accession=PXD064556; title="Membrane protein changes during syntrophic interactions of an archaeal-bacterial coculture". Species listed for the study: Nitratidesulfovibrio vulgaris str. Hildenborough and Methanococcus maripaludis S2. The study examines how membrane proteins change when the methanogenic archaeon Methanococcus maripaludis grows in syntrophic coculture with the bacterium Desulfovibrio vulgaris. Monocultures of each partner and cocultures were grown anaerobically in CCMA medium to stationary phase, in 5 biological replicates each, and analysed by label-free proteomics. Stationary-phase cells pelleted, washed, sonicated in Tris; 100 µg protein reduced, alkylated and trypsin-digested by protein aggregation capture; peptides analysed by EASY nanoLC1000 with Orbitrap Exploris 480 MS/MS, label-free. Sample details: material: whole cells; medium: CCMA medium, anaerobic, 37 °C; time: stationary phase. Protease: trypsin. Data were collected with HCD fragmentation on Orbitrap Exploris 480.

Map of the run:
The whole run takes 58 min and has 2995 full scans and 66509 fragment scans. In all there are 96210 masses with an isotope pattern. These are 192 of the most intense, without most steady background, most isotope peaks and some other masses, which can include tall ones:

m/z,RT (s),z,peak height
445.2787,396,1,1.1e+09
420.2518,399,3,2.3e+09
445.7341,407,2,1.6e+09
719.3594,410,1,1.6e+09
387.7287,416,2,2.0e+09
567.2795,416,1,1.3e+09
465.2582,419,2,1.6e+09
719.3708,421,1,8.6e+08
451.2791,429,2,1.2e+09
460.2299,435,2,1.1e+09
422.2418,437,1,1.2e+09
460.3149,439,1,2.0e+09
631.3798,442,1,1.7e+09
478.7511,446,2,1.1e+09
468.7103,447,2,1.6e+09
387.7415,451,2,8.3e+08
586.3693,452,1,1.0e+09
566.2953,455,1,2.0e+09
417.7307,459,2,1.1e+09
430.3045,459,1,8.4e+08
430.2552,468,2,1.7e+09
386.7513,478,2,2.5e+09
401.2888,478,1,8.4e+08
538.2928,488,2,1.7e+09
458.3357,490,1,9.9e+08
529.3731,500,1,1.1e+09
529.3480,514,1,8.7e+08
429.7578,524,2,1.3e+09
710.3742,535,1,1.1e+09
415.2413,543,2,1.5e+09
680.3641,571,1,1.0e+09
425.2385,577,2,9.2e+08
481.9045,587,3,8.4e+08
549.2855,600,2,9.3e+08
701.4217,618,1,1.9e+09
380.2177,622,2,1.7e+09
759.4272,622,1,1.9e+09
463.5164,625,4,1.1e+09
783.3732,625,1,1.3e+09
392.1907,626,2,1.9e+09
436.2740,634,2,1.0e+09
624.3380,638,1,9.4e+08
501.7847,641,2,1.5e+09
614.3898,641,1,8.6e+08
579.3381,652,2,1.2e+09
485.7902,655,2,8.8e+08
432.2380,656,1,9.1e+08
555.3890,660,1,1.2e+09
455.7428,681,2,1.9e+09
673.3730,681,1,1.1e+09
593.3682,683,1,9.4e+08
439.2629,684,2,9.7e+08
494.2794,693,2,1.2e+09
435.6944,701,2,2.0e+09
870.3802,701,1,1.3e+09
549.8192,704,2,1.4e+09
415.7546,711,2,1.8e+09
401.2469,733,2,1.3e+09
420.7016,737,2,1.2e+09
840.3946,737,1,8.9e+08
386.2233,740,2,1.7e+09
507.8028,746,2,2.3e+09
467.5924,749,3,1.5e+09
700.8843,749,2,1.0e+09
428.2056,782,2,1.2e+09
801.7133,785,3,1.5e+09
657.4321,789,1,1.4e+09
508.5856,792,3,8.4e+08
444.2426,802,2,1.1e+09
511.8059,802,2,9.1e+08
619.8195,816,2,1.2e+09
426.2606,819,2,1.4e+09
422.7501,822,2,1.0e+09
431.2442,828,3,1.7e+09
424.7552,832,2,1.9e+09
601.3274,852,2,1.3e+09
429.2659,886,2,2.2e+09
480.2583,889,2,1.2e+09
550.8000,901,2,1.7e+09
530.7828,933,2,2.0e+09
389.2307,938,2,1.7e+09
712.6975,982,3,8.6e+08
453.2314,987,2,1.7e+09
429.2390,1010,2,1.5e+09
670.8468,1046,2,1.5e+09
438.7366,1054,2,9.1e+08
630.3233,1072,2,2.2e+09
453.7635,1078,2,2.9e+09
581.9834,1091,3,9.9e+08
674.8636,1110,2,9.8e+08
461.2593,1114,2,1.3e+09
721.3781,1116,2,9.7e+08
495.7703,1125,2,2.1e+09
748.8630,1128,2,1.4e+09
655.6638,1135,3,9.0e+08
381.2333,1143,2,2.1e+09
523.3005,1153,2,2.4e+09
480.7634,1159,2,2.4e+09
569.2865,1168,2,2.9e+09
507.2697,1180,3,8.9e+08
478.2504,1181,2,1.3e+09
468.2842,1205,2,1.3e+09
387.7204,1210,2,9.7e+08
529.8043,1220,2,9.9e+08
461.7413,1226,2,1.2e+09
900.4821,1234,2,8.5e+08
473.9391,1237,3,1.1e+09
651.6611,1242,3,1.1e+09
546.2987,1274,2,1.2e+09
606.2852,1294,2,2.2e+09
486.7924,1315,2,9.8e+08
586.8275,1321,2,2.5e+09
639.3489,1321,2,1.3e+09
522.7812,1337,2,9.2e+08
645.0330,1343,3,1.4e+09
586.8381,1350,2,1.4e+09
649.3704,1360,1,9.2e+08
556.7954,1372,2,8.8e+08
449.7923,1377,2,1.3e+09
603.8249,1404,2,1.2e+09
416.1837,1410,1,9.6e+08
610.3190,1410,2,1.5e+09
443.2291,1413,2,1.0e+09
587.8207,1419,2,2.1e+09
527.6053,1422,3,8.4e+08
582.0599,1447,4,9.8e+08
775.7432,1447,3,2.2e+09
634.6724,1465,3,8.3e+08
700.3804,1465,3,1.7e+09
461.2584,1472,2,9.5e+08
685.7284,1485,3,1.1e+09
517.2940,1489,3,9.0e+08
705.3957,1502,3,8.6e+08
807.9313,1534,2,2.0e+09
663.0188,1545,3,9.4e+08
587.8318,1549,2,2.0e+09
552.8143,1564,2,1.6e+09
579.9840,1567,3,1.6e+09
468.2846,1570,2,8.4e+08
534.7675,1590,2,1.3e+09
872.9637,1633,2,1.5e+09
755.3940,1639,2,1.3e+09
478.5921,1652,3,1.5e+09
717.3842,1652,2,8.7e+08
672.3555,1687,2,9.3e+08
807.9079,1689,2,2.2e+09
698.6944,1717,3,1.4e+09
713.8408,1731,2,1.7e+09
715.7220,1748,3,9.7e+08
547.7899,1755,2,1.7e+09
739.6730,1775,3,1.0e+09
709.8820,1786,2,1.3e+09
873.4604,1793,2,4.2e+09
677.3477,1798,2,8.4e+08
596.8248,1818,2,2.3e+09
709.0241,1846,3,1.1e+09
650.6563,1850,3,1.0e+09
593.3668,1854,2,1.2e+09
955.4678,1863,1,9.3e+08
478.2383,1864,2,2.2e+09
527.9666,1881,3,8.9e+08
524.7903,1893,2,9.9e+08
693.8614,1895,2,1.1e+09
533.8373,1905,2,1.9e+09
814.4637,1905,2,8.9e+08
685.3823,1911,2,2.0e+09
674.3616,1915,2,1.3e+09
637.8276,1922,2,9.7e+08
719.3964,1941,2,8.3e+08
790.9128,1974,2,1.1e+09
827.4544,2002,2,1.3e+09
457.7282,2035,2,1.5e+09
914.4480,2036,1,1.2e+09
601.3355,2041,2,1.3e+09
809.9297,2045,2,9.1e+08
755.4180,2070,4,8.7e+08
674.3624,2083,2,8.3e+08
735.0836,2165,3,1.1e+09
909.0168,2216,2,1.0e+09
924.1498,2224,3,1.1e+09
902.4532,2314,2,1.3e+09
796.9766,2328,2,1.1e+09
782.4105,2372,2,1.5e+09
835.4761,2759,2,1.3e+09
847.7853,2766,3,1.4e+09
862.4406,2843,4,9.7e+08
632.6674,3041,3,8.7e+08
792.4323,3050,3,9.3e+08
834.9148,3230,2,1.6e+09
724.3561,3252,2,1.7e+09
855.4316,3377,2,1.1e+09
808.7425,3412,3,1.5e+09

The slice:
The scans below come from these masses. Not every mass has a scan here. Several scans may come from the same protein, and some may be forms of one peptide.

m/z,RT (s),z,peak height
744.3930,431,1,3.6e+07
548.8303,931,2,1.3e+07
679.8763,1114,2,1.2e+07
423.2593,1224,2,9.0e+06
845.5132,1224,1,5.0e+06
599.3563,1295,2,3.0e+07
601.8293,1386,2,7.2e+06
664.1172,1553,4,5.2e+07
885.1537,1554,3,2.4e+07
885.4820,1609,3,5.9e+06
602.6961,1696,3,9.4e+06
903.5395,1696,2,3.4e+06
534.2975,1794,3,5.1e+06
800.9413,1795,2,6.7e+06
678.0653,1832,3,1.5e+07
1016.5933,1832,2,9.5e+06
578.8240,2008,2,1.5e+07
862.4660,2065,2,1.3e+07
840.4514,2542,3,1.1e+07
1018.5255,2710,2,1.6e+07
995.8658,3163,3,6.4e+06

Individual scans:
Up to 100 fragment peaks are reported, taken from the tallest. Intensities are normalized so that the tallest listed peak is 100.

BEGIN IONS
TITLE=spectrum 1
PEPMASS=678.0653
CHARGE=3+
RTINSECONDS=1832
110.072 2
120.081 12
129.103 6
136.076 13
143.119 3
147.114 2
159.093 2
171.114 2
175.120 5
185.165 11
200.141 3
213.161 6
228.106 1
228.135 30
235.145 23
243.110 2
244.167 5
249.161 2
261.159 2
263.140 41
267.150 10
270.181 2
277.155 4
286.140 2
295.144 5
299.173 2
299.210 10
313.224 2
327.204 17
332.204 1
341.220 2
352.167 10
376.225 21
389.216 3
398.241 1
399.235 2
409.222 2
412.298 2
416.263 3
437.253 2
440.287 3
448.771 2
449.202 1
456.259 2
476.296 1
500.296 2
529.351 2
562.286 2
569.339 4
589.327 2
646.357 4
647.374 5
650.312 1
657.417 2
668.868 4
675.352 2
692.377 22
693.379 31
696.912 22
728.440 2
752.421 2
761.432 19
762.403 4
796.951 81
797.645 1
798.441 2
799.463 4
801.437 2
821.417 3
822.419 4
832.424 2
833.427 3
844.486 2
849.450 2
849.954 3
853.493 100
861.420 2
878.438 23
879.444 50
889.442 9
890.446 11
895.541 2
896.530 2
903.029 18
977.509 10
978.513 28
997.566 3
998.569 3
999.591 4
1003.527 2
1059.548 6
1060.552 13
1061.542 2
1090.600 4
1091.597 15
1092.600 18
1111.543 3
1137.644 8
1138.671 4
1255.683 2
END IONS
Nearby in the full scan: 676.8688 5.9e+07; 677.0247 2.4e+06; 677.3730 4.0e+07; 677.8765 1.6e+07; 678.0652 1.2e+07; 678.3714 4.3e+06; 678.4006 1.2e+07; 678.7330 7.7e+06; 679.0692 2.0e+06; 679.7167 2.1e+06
Candidates, best first:
#1 GGLVIAEVRPGSPAAQLGLAR [99%]
Fragment matches: 175.120: y1, 416.263: y4, 529.351: y5, 728.440: y7, 896.530: y9, 448.771: y9^2, 1137.644: y12, 647.374: y13^2, 696.912: y14^2, 761.432: y15^2, 796.951: y16^2, 853.493: y17^2, 903.029: y18^2, 228.135: b3, 327.204: b4, 440.287: b5, 895.541: b9, 752.421: b16^2, 399.235: y4-NH3, 844.486: y17-H2O^2, 200.141: a3, 299.210: a4, 270.181: internal GLV, 299.173: internal QLG, 456.259: internal AEVR
Further peaks fit a co-eluting peptide: FFGLGADGTVGANK/2 at m/z 677.35, with 147.114: y1, 261.159: y2, 295.144: b2, 352.167: b3, 389.216: y4, 646.357: y7, 832.424: y9, 889.442: y10, 1059.548: y12

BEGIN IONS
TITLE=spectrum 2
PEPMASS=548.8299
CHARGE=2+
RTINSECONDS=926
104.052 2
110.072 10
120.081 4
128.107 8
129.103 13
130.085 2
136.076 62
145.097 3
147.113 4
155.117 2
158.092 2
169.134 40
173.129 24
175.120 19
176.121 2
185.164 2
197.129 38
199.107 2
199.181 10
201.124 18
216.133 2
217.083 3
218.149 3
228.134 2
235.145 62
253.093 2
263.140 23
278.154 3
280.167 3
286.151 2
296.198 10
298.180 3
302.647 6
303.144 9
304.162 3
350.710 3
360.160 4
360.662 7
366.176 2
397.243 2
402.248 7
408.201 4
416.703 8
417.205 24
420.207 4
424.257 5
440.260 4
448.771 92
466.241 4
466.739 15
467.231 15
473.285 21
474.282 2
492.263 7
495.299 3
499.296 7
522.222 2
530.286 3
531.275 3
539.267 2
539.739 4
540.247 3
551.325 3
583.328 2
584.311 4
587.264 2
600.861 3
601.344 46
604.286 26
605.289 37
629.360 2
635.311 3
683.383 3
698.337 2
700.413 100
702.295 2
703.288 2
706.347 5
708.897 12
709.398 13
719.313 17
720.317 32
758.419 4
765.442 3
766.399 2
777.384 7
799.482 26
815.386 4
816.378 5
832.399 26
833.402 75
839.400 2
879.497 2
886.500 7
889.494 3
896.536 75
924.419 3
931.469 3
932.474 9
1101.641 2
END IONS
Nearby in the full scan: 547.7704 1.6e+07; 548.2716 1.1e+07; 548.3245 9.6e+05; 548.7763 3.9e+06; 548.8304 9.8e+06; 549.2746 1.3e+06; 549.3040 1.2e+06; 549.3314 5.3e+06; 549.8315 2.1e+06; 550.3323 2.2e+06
Candidates, best first:
#1 VTPVVQAVQR [99%]
Fragment matches: 175.120: y1, 402.248: y3, 473.285: y4, 601.344: y5, 700.413: y6, 350.710: y6^2, 799.482: y7, 896.536: y8, 448.771: y8^2, 499.296: y9^2, 201.124: b2, 298.180: b3, 397.243: b4, 158.092: y1-NH3, 286.151: y2-NH3, 683.383: y6-NH3, 440.260: y8-NH3^2, 280.167: b3-H2O, 173.129: a2, 296.198: internal PVV, 424.257: internal PVVQ, 176.121: y1 M+1
Further peaks fit a co-eluting peptide: YVLDHYER/2 at m/z 547.77, with 263.140: b2, 304.162: y2, 467.231: y3, 604.286: y4, 719.313: y5, 832.399: y6, 931.469: y7

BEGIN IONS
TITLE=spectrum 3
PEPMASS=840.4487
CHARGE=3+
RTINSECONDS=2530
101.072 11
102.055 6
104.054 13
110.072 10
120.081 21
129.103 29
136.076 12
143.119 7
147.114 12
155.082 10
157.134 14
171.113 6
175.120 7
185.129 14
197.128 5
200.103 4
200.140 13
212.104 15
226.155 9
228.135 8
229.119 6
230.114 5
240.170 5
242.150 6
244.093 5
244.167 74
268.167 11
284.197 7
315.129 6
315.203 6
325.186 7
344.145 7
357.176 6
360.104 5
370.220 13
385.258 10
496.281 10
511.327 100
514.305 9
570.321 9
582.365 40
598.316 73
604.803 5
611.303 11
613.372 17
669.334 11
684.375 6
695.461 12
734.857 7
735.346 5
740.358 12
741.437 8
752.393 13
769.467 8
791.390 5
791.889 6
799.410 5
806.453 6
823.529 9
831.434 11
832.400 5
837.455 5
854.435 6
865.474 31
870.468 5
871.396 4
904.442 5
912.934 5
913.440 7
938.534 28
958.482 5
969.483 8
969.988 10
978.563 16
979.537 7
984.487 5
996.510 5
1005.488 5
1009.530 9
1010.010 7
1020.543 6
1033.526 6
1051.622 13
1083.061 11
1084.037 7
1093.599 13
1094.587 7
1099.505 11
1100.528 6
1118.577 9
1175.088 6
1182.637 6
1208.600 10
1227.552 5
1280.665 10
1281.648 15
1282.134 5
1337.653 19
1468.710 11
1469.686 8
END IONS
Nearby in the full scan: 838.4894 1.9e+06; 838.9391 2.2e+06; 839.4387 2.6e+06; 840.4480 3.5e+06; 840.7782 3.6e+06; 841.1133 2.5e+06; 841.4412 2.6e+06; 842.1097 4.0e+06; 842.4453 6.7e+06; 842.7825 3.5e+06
Candidates, best first:
#1 RVNPMPGLLDDEMLDQLAPGLPK [90%]
Fragment matches: 147.114: y1, 244.167: y2, 511.327: y5, 582.365: y6, 938.534: y9, 1051.622: y10, 370.220: b3, 598.316: b5, 752.393: b7, 865.474: b8, 978.563: b9, 1093.599: b10, 1208.600: b11, 604.803: b11^2, 1337.653: b12, 669.334: b12^2, 1468.710: b13, 734.857: b13^2, 791.390: b14^2, 912.934: b16^2, 969.483: b17^2, 129.103: y1-H2O, 226.155: y2-H2O, 120.081: b2-NH3^2, 570.321: a5, 143.119: internal GL-CO, 155.082: internal PG, 157.134: internal LA-CO, 171.113: internal GL, 185.129: internal LA, 212.104: internal NP, 229.119: internal LD, 242.150: internal QL, 244.093: internal DQ, 268.167: internal PGL, 284.197: internal GLL, 344.145: internal LDD, 357.176: internal LDQ, 360.104: internal DDE, 496.281: internal PGLLD, 611.303: internal PGLLDD, 101.072: immonium Q, 102.055: immonium E, 104.054: immonium M, 791.889: b14^2 M+1, 913.440: b16^2 M+1, 969.988: b17^2 M+1

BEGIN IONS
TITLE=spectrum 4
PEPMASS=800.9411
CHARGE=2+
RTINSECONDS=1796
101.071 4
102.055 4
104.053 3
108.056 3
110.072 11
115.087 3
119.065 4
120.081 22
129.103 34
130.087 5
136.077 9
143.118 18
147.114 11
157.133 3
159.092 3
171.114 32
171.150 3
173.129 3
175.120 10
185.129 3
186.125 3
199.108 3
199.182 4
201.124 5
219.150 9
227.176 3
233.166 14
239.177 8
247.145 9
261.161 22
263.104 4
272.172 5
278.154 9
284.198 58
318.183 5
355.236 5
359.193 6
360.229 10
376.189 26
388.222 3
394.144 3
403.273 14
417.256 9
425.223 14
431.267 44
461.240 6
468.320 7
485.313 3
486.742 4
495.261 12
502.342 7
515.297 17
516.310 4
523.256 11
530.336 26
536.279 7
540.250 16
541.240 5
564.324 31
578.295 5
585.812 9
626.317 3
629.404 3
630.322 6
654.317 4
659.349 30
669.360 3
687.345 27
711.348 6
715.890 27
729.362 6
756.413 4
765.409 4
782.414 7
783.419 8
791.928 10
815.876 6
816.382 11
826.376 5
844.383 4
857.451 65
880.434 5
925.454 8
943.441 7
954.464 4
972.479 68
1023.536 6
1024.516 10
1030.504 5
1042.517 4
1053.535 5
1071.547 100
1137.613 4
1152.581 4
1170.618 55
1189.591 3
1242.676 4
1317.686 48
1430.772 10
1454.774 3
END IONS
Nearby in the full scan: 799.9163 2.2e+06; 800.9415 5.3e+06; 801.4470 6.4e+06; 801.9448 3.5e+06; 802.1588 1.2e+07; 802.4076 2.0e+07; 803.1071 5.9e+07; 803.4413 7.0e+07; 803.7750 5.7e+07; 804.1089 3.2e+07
Candidates, best first:
#1 AVIFVVDGLGDRPDK [99%]
Fragment matches: 147.114: y1, 359.193: y3, 515.297: y4, 630.322: y5, 687.345: y6, 857.451: y8, 972.479: y9, 486.742: y9^2, 1071.547: y10, 536.279: y10^2, 1170.618: y11, 585.812: y11^2, 1317.686: y12, 659.349: y12^2, 1430.772: y13, 715.890: y13^2, 171.114: b2, 284.198: b3, 431.267: b4, 530.336: b5, 629.404: b6, 1454.774: b14, 129.103: y1-H2O, 130.087: y1-NH3, 782.414: y7-H2O, 954.464: y9-H2O, 1053.535: y10-H2O, 756.413: y14-H2O^2, 143.118: a2, 403.273: a4, 502.342: a5, 219.150: internal FV-CO, 233.166: internal IF-CO, 247.145: internal FV, 261.161: internal IF, 360.229: internal VIF, 461.240: internal FVVD, 120.081: immonium F

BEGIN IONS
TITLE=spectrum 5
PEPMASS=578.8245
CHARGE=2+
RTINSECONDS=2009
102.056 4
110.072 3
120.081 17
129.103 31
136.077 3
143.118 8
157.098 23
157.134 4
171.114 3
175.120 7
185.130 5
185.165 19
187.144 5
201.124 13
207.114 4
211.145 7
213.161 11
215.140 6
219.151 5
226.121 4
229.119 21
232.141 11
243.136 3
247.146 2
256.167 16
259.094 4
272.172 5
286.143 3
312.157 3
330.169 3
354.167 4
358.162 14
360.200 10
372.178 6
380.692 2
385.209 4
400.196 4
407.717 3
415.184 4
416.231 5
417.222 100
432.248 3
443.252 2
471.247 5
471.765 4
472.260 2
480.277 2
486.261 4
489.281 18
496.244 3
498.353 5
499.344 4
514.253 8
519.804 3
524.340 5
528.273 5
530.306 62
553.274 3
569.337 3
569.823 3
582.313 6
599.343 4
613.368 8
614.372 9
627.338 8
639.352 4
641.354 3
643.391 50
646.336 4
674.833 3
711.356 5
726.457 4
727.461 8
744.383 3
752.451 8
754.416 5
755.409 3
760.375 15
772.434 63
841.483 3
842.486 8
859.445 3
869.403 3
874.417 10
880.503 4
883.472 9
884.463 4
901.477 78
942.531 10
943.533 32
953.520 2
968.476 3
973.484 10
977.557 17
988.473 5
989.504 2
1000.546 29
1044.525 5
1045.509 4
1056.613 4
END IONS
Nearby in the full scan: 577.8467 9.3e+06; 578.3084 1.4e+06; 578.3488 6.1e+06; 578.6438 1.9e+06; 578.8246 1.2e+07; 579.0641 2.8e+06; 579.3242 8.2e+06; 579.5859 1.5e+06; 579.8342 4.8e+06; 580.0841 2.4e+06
Candidates, best first:
#1 GVVEELLGQGR [99%]
Fragment matches: 175.120: y1, 232.141: y2, 360.200: y3, 417.222: y4, 530.306: y5, 643.391: y6, 772.434: y7, 901.477: y8, 1000.546: y9, 157.098: b2, 256.167: b3, 385.209: b4, 514.253: b5, 627.338: b6, 400.196: y4-NH3, 755.409: y7-NH3, 883.472: y8-H2O, 496.244: b5-H2O, 129.103: a2, 486.261: a5, 599.343: a6, 143.118: internal LG-CO, 171.114: internal LG, 201.124: internal VE-CO, 215.140: internal EL-CO, 229.119: internal VE, 243.136: internal EL, 259.094: internal EE, 354.167: internal EEL-H2O, 358.162: internal VEE, 372.178: internal EEL, 471.247: internal VEEL, 102.056: immonium E
Further peaks fit a co-eluting peptide: VLTDIDLLPR/2 at m/z 577.85, with 213.161: b2, 272.172: y2, 613.368: y5, 726.457: y6, 841.483: y7, 942.531: y8

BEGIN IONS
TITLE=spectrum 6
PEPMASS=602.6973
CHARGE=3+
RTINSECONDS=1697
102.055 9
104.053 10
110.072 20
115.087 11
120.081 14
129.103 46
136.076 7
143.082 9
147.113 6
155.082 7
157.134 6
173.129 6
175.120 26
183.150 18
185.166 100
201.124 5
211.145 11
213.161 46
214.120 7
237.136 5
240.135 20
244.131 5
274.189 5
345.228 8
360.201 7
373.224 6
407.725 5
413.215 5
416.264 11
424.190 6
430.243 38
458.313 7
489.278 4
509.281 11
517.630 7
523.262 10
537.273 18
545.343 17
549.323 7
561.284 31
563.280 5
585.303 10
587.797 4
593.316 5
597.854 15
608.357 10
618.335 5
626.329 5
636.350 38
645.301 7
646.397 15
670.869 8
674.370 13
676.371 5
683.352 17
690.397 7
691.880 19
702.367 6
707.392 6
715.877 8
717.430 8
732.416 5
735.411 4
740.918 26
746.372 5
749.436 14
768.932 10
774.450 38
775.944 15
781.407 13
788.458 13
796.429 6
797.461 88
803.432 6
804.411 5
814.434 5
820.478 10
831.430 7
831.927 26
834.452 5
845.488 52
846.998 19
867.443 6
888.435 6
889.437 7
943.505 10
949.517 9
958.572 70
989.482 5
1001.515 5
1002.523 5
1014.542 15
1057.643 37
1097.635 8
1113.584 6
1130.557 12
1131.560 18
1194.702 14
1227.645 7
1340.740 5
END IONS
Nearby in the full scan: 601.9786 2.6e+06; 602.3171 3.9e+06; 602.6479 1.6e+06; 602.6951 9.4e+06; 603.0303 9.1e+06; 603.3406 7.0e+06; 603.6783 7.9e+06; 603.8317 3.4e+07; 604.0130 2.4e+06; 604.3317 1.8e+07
Candidates, best first:
#1 LVLTNAHVIAGATSIAVR [99%]
Fragment matches: 175.120: y1, 274.189: y2, 345.228: y3, 458.313: y4, 545.343: y5, 646.397: y6, 717.430: y7, 774.450: y8, 845.488: y9, 958.572: y10, 1057.643: y11, 1194.702: y12, 597.854: y12^2, 690.397: y14^2, 740.918: y15^2, 797.461: y16^2, 846.998: y17^2, 213.161: b2, 749.436: b7, 788.458: y16-H2O^2, 185.166: a2, 173.129: internal SI-CO, 201.124: internal SI, 237.136: internal HV, 110.072: immonium H
Further peaks fit a co-eluting peptide: AATMIREDLEIMGPTR/3 at m/z 601.98, with 143.082: b2, 244.131: b3, 373.224: y3, 430.243: y4, 561.284: y5, 674.370: y6, 1001.515: b9, 1130.557: b10

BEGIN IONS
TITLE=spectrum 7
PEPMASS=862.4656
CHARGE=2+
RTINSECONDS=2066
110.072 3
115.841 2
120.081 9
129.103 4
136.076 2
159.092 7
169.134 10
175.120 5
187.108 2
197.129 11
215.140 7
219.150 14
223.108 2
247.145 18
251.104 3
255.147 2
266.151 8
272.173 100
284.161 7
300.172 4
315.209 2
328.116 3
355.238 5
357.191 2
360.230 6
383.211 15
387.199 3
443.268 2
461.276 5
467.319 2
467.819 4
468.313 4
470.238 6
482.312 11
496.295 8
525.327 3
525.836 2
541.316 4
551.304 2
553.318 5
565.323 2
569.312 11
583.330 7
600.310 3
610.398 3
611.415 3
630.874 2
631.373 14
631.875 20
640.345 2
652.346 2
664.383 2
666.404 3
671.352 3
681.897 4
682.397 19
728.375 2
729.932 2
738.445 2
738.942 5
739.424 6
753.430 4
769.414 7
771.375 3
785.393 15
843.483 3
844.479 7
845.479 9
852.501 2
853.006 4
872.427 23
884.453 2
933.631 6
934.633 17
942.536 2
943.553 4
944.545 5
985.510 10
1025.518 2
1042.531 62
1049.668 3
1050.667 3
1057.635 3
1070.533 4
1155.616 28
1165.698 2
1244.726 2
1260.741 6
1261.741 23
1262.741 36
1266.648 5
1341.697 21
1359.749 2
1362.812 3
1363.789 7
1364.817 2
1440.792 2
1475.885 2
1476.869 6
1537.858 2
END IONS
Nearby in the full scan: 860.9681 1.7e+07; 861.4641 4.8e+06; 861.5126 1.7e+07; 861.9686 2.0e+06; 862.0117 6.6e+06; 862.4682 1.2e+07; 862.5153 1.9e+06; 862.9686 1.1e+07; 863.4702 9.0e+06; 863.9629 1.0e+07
Candidates, best first:
#1 VSPVWLGLSGQNVDPR [99%]
Fragment matches: 175.120: y1, 272.173: y2, 387.199: y3, 600.310: y5, 728.375: y6, 785.393: y7, 872.427: y8, 985.510: y9, 1042.531: y10, 1155.616: y11, 1341.697: y12, 671.352: y12^2, 769.414: y14^2, 187.108: b2, 284.161: b3, 569.312: b5, 682.397: b6, 739.424: b7, 852.501: b8, 255.147: y2-NH3, 266.151: b3-H2O, 551.304: b5-H2O, 664.383: b6-H2O, 541.316: a5, 169.134: internal PV-CO, 197.129: internal PV, 300.172: internal WL, 357.191: internal WLG, 383.211: internal PVW, 496.295: internal PVWL, 553.318: internal PVWLG, 666.404: internal PVWLGL, 159.092: immonium W
Further peaks fit a co-eluting peptide: FVLTPDDPLLKPIRP/2 at m/z 861.01, with 247.145: b2, 360.230: b3, 461.276: b4, 482.312: y4, 933.631: y8, 1260.741: y11

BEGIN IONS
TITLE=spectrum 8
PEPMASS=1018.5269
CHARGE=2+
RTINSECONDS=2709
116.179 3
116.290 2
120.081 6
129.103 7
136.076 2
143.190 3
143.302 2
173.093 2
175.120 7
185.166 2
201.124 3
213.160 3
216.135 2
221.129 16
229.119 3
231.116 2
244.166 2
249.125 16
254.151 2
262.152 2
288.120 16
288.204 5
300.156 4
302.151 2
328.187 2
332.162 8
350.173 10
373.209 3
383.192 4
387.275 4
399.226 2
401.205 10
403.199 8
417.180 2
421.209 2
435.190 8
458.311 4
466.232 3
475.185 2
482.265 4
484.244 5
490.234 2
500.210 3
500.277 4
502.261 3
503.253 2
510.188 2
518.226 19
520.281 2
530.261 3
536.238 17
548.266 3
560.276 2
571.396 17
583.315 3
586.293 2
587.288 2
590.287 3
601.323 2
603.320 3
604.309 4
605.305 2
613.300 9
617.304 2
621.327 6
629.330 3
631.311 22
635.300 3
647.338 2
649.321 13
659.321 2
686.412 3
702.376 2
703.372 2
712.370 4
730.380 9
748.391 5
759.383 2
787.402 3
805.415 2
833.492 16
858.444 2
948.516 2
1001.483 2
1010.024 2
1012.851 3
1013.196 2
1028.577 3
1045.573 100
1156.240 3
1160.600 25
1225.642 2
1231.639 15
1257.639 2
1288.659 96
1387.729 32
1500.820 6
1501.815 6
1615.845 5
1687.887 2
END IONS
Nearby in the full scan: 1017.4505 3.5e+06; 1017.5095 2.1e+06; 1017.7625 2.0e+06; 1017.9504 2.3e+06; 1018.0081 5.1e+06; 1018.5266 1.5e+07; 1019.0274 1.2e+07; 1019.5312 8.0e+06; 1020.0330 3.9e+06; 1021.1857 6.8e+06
Candidates, best first:
#1 TFTADLVGADPDFDLAVLR [99%]
Fragment matches: 175.120: y1, 288.204: y2, 387.275: y3, 458.311: y4, 571.396: y5, 833.492: y7, 948.516: y8, 1045.573: y9, 1160.600: y10, 1231.639: y11, 1288.659: y12, 1387.729: y13, 1500.820: y14, 1615.845: y15, 249.125: b2, 350.173: b3, 421.209: b4, 536.238: b5, 649.321: b6, 748.391: b7, 805.415: b8, 231.116: b2-H2O, 332.162: b3-H2O, 403.199: b4-H2O, 518.226: b5-H2O, 631.311: b6-H2O, 730.380: b7-H2O, 787.402: b8-H2O, 858.444: b9-H2O, 221.129: a2, 621.327: a6, 173.093: internal TA, 185.166: internal LV-CO, 201.124: internal DL-CO, 213.160: internal LV, 229.119: internal DL, 288.120: internal TAD, 300.156: internal ADL, 328.187: internal DLV, 399.226: internal ADLV, 401.205: internal TADL, 435.190: internal FTAD, 475.185: internal DPDF, 120.081: immonium F, 1501.815: y14 M+1

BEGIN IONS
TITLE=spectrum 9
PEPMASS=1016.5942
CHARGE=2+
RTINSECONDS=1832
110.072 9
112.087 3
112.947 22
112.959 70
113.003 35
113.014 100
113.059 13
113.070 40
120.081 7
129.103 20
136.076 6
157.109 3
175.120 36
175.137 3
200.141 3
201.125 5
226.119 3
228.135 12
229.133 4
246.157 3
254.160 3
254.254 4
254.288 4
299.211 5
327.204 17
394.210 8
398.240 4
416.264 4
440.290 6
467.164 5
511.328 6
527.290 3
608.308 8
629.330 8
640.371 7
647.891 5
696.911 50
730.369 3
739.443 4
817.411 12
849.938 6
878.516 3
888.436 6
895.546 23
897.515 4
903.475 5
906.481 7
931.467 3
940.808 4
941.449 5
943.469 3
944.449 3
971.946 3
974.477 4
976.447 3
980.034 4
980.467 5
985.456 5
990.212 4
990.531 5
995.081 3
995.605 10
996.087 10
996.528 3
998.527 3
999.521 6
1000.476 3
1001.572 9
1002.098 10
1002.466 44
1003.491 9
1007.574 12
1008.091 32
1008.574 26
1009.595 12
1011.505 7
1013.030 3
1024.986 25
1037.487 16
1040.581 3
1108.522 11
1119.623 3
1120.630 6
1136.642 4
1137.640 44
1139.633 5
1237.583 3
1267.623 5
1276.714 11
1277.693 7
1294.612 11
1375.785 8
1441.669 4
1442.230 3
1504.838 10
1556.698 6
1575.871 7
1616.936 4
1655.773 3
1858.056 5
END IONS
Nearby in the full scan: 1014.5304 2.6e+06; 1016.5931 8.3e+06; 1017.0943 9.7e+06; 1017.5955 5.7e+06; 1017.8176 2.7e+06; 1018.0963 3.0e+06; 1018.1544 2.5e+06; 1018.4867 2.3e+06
Same neutral mass as scan 1, in a different charge state and at about the same time. The peaks in common include that scan's b3, b4, b5, b9, y1, y4, y12 and y14^2.
Candidates, best first:
#1 GGLVIAEVRPGSPAAQLGLAR [99%]
Fragment matches: 175.120: y1, 246.157: y2, 416.264: y4, 1040.581: y11, 1137.640: y12, 696.911: y14^2, 228.135: b3, 327.204: b4, 440.290: b5, 511.328: b6, 640.371: b7, 739.443: b8, 895.546: b9, 1136.642: b12, 1375.785: b15, 1616.936: b17, 1858.056: b20, 157.109: y1-H2O, 229.133: y2-NH3, 1120.630: y12-NH3, 1276.714: y13-NH3, 1504.838: y15-NH3, 1575.871: y16-NH3, 878.516: b9-NH3, 1119.623: b12-NH3, 200.141: a3, 299.211: a4, 1007.574: prec-H2O^2, 1008.091: prec-NH3^2, 112.087: immonium R-NH3

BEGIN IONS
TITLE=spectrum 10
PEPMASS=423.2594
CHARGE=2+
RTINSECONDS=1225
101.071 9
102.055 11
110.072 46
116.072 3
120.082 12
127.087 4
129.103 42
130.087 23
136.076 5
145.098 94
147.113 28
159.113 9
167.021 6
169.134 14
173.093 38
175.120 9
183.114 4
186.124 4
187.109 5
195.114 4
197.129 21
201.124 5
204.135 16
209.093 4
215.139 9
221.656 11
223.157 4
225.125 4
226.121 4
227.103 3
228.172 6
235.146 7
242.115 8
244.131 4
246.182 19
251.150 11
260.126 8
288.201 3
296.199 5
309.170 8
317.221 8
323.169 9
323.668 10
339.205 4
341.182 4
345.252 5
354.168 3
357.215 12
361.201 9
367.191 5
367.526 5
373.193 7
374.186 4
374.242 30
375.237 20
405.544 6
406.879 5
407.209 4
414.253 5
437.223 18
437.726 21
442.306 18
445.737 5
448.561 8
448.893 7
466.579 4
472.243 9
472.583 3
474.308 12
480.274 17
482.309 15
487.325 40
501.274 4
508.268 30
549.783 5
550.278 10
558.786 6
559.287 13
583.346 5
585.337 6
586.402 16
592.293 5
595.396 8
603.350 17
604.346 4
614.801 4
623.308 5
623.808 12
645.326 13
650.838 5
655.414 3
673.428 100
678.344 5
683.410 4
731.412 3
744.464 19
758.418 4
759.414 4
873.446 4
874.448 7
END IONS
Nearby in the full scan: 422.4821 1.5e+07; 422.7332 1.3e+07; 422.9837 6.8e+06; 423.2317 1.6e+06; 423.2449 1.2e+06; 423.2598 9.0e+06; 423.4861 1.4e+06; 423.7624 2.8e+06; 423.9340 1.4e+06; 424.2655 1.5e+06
Candidates, best first:
#1 TASVLGLGK [99%]
Fragment matches: 147.113: y1, 204.135: y2, 317.221: y3, 374.242: y4, 487.325: y5, 673.428: y7, 744.464: y8, 173.093: b2, 260.126: b3, 129.103: y1-H2O, 130.087: y1-NH3, 186.124: y2-H2O, 187.109: y2-NH3, 357.215: y4-NH3, 655.414: y7-H2O, 242.115: b3-H2O, 341.182: b4-H2O, 145.098: a2, 414.253: prec-H2O^2
Further peaks fit a co-eluting peptide: RFGFHLDKDEPVVK/4 at m/z 422.48, with 246.182: y2, 345.252: y3, 361.201: b3, 442.306: y4, 508.268: b4, 645.326: b5, 758.418: b6, 873.446: b7

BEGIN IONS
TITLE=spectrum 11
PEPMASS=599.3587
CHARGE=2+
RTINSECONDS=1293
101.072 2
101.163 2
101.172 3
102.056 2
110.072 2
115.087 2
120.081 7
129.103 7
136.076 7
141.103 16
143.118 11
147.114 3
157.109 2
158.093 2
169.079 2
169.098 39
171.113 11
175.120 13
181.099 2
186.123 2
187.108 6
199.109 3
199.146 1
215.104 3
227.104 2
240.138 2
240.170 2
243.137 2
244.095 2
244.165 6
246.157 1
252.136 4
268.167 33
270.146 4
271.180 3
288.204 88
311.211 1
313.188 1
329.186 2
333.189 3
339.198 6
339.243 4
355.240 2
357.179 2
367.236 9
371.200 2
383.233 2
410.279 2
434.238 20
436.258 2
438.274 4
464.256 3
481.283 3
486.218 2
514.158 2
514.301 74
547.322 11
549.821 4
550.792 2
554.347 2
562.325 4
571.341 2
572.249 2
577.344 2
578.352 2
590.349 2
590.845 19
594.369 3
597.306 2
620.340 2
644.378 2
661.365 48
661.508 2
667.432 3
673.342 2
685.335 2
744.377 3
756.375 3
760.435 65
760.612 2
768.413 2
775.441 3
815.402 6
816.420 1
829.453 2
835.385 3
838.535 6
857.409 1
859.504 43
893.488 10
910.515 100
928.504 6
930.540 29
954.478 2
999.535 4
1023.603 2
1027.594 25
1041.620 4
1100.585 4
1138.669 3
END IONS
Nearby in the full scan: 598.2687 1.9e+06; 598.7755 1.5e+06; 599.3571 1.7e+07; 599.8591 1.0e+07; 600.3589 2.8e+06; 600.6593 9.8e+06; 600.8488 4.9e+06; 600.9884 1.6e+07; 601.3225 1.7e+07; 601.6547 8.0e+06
Candidates, best first:
#1 VAPAVVNITSAR [99%]
Fragment matches: 175.120: y1, 246.157: y2, 333.189: y3, 434.238: y4, 547.322: y5, 661.365: y6, 760.435: y7, 859.504: y8, 930.540: y9, 1027.594: y10, 514.301: y10^2, 549.821: y11^2, 171.113: b2, 268.167: b3, 438.274: b5, 157.109: y1-H2O, 158.093: y1-NH3, 143.118: a2, 240.170: a3, 410.279: a5, 590.349: prec-H2O^2, 590.845: prec-NH3^2, 141.103: internal AP-CO, 169.098: internal AP, 199.146: internal VV, 240.138: internal APA, 313.188: internal VVN, 329.186: internal NIT, 367.236: internal PAVV, 481.283: internal PAVVN

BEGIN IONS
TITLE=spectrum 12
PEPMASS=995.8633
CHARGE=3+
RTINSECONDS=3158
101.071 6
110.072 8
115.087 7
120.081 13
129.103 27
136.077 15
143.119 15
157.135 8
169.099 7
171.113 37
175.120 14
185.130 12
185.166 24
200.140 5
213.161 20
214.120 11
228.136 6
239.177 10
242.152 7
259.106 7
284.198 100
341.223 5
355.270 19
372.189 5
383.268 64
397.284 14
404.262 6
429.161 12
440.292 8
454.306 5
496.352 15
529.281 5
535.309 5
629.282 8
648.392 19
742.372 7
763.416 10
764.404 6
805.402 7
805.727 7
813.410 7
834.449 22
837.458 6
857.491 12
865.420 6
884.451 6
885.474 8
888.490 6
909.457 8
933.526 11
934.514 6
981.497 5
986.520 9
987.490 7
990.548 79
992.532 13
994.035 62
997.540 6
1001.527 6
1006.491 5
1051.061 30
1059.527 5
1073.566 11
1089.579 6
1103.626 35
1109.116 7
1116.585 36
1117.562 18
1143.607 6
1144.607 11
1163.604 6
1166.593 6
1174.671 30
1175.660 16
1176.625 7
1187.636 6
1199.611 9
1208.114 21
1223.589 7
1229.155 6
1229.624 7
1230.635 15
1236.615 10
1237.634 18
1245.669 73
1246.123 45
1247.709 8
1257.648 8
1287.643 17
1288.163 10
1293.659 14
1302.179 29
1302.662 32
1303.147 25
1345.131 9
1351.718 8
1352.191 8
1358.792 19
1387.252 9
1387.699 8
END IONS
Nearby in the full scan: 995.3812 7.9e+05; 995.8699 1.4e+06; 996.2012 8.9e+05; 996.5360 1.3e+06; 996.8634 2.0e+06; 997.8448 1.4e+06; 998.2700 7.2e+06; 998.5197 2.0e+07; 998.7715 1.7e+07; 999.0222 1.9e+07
Candidates, best first: no reliable match

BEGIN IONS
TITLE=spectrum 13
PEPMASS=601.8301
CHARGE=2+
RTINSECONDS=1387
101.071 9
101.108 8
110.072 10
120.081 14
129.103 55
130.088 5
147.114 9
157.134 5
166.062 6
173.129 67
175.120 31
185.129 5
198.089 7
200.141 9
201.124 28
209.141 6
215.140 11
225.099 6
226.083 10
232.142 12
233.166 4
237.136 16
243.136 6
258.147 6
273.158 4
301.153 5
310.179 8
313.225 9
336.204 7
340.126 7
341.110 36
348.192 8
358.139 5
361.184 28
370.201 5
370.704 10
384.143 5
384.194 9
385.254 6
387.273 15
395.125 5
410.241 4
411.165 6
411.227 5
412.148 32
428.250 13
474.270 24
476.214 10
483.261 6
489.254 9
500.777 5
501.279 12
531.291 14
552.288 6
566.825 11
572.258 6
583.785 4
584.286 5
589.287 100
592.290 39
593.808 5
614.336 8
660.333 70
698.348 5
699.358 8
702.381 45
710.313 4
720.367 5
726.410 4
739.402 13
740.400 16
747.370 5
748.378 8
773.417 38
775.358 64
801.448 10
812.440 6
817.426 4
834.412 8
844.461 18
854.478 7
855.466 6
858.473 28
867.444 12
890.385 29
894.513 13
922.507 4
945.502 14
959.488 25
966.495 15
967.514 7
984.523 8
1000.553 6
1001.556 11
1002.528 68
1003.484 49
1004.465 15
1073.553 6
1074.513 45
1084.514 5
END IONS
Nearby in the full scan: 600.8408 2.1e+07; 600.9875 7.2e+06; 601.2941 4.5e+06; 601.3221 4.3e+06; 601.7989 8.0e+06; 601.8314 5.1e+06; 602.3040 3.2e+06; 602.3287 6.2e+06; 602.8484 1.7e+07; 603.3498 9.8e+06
Candidates, best first:
#1 SLGSGVIIDGER [90%]
Fragment matches: 175.120: y1, 361.184: y3, 476.214: y4, 702.381: y6, 801.448: y7, 858.473: y8, 945.502: y9, 1002.528: y10, 201.124: b2, 258.147: b3, 984.523: y10-H2O, 483.261: b6-H2O, 173.129: a2, 301.153: internal GSGV
Further peaks fit a co-eluting peptide: KALDWPGMER/2 at m/z 601.80, with 200.141: b2, 313.225: b3, 428.250: b4, 614.336: b5, 775.358: y6, 890.385: y7, 1074.513: y9

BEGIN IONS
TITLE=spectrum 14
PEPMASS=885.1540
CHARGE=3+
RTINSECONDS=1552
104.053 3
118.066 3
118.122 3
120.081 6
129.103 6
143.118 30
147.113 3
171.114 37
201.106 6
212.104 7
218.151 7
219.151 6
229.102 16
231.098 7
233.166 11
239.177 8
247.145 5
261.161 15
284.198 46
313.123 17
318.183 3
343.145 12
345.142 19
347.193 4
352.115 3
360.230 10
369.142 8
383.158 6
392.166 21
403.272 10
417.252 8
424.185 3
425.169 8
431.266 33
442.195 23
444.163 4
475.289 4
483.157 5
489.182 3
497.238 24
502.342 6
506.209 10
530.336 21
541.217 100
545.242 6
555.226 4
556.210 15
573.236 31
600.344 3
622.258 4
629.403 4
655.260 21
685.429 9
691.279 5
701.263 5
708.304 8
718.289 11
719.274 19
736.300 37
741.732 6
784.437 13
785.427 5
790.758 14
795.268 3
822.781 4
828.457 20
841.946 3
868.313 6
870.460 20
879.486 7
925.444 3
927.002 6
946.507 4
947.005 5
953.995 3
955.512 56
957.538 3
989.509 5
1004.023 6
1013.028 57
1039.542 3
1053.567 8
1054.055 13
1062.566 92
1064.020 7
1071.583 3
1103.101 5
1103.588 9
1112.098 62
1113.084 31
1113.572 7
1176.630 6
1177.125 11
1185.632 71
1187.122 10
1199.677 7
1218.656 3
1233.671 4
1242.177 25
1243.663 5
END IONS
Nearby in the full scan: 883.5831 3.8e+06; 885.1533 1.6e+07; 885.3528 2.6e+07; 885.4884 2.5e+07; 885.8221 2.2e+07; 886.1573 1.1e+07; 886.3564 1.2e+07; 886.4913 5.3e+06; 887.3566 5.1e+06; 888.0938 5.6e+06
Compared with scan 4, the neutral mass is about 1052.57 Da heavier. Shared peaks include that scan's b2, b3, b4, b5, b6 and y1. Shifted by that mass, divided by the ion's charge: that scan's y9^2 to 1013.028 (y19^2 here), y10^2 to 1062.566 (y20^2 here), y11^2 to 1112.098 (y21^2 here), y12^2 to 1185.632 (y22^2 here), y13^2 to 1242.177 (y23^2 here).
Candidates, best first:
#1 AVIFVVDGLGDRPDKNGNTPLKEAK [99%]
Fragment matches: 147.113: y1, 218.151: y2, 347.193: y3, 475.289: y4, 685.429: y6, 957.538: y9, 1071.583: y10, 1199.677: y11, 600.344: y11^2, 784.437: y14^2, 841.946: y15^2, 870.460: y16^2, 927.002: y17^2, 955.512: y18^2, 1013.028: y19^2, 1062.566: y20^2, 1112.098: y21^2, 1185.632: y22^2, 790.758: y22^3, 1242.177: y23^2, 171.114: b2, 284.198: b3, 431.266: b4, 530.336: b5, 629.403: b6, 1218.656: b23^2, 129.103: y1-H2O, 1053.567: y10-H2O, 946.507: y18-H2O^2, 947.005: y18-NH3^2, 1004.023: y19-H2O^2, 1054.055: y20-NH3^2, 1103.101: y21-H2O^2, 1103.588: y21-NH3^2, 1176.630: y22-H2O^2, 1177.125: y22-NH3^2, 1233.671: y23-NH3^2, 143.118: a2, 403.272: a4, 502.342: a5, 879.486: prec-NH3^3, 219.151: internal FV-CO, 233.166: internal IF-CO, 247.145: internal FV, 261.161: internal IF, 360.230: internal VIF, 120.081: immonium F

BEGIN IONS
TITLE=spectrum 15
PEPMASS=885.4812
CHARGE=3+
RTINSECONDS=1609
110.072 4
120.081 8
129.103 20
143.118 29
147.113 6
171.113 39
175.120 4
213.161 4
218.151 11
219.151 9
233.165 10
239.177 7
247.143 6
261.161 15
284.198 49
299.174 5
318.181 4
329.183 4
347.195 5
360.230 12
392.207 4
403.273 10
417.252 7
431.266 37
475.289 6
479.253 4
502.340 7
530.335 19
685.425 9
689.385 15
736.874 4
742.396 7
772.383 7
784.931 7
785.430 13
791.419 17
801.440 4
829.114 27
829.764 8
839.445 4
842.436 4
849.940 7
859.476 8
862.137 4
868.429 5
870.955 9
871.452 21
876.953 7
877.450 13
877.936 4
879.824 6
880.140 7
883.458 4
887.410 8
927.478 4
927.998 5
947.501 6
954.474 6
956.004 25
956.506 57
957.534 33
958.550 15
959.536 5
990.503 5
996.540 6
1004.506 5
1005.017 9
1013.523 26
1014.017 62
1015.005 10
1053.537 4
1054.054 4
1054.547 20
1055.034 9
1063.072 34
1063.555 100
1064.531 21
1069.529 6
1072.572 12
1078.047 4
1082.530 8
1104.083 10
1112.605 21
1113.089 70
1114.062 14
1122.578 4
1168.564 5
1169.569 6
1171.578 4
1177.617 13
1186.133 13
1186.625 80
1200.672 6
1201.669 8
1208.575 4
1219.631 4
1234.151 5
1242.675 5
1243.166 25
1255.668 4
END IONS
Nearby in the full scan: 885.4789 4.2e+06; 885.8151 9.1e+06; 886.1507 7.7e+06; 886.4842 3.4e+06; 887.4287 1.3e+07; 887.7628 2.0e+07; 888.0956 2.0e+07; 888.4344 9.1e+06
Relative to scan 14, this peptide measures about 0.98 Da heavier. Shared peaks include that scan's b4, b5, y1, y2, y3, y4, y6 and y9. Moved by the same mass, divided by the ion's charge: scan 14's y10 to 1072.572, y11 to 1200.672, y14^2 to 784.931, y15^2 to 842.436, y16^2 to 870.955.
Candidates, best first:
#1 AVIFVVDGLGDRPDKN(deam)GNTPLKEAK [98%]
Fragment matches: 147.113: y1, 218.151: y2, 347.195: y3, 475.289: y4, 685.425: y6, 957.534: y9, 1072.572: y10, 1200.672: y11, 784.931: y14^2, 842.436: y15^2, 870.955: y16^2, 927.478: y17^2, 956.004: y18^2, 1013.523: y19^2, 1186.133: y22^2, 171.113: b2, 284.198: b3, 431.266: b4, 530.335: b5, 801.440: b8, 1242.675: b12, 129.103: y1-H2O, 329.183: y3-H2O, 1054.547: y10-H2O, 947.501: y18-NH3^2, 1004.506: y19-H2O^2, 1005.017: y19-NH3^2, 1054.054: y20-H2O^2, 1104.083: y21-NH3^2, 1177.617: y22-NH3^2, 1234.151: y23-NH3^2, 143.118: a2, 403.273: a4, 502.340: a5, 360.230: internal VIF, 120.081: immonium F, 785.430: y14^2 M+1, 1014.017: y19^2 M+1, 1201.669: y11 M+1

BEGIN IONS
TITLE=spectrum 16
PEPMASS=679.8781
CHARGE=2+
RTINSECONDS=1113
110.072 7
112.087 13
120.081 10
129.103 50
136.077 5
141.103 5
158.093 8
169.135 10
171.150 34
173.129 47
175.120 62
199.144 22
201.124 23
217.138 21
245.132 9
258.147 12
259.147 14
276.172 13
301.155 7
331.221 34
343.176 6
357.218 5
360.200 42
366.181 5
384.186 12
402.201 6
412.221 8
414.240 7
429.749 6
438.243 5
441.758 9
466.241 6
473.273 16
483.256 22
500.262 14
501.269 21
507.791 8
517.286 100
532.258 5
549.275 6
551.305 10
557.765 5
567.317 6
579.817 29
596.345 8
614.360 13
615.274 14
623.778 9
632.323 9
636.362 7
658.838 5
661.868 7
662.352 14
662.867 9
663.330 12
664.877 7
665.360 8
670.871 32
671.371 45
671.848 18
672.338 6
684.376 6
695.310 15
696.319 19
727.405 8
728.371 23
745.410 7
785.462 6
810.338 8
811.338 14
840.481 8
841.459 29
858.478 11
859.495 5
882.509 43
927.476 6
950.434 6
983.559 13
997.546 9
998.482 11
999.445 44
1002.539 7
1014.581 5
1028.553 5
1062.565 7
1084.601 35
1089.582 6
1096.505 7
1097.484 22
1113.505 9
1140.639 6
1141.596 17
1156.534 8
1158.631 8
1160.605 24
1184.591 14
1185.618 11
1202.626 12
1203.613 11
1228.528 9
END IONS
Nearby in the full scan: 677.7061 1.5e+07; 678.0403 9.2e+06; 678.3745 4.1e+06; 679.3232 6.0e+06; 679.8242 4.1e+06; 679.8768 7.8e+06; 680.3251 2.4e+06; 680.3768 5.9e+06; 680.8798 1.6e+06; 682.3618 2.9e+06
Against scan 13, this peptide measures about 156.10 Da heavier. The peaks in common include that scan's b2, b3 and y1. Shifted by that mass: that scan's y3 to 517.286 (y4 here), y4 to 632.323 (y5 here), y6 to 858.478 (y7 here), y8 to 1014.581 (y9 here), y10 to 1158.631 (y11 here).
Candidates, best first:
#1 SLGSGVIIDGERR [99%]
Fragment matches: 175.120: y1, 331.221: y2, 517.286: y4, 632.323: y5, 745.410: y6, 858.478: y7, 429.749: y7^2, 1014.581: y9, 507.791: y9^2, 551.305: y10^2, 1158.631: y11, 579.817: y11^2, 636.362: y12^2, 201.124: b2, 258.147: b3, 402.201: b5, 501.269: b6, 614.360: b7, 158.093: y1-NH3, 500.262: y4-NH3, 728.371: y6-NH3, 840.481: y7-H2O, 841.459: y7-NH3, 997.546: y9-NH3, 1141.596: y11-NH3, 384.186: b5-H2O, 483.256: b6-H2O, 596.345: b7-H2O, 173.129: a2, 473.273: a6, 670.871: prec-H2O^2, 671.371: prec-NH3^2, 301.155: internal GSGV, 343.176: internal GER, 357.218: internal SGVI, 112.087: immonium R-NH3

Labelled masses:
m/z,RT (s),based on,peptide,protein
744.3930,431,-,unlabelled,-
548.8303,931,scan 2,VTPVVQAVQR,Peptidase/PDZ domain protein (Q725Z5)
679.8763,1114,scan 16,SLGSGVIIDGERR,Peptidase/PDZ domain protein (Q725Z5)
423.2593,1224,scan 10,TASVLGLGK,Peptidase/PDZ domain protein (Q725Z5)
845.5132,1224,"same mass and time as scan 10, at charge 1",TASVLGLGK,Peptidase/PDZ domain protein (Q725Z5)
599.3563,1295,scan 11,VAPAVVNITSAR,Peptidase/PDZ domain protein (Q725Z5)
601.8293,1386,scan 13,SLGSGVIIDGER,Peptidase/PDZ domain protein (Q725Z5)
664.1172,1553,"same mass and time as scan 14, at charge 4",AVIFVVDGLGDRPDKNGNTPLKEAK,apgM
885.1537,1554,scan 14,AVIFVVDGLGDRPDKNGNTPLKEAK,apgM
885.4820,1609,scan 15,AVIFVVDGLGDRPDKN(deam)GNTPLKEAK,apgM
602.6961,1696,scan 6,LVLTNAHVIAGATSIAVR,Peptidase/PDZ domain protein (Q725Z5)
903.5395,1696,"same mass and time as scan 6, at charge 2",LVLTNAHVIAGATSIAVR,Peptidase/PDZ domain protein (Q725Z5)
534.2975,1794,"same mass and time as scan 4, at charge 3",AVIFVVDGLGDRPDK,apgM
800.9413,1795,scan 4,AVIFVVDGLGDRPDK,apgM
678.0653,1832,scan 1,GGLVIAEVRPGSPAAQLGLAR,Peptidase/PDZ domain protein (Q725Z5)
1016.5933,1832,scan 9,GGLVIAEVRPGSPAAQLGLAR,Peptidase/PDZ domain protein (Q725Z5)
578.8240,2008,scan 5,GVVEELLGQGR,Peptidase/PDZ domain protein (Q725Z5)
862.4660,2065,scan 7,VSPVWLGLSGQNVDPR,Peptidase/PDZ domain protein (Q725Z5)
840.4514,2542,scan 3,RVNPMPGLLDDEMLDQLAPGLPK,Peptidase/PDZ domain protein (Q725Z5)
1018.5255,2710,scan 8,TFTADLVGADPDFDLAVLR,Peptidase/PDZ domain protein (Q725Z5)
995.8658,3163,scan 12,unlabelled,-

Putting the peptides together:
- Scans 1, 2, 3, 5, 6, 7, 8, 9, 10, 11, 13 and 16: 11 peptides of Peptidase/PDZ domain protein (DVU_3278, Q725Z5, Nitratidesulfovibrio vulgaris). These scans cover residues 103-124, 129-151, 158-188, 194-212, 319-354 and 449-469 of its 518 residues.
- Scans 4, 14 and 15: 2 peptides of 2,3-bisphosphoglycerate-independent phosphoglycerate mutase (apgM, Q6LXB3, Methanococcus maripaludis). These scans cover residues 3-27 of its 406 residues.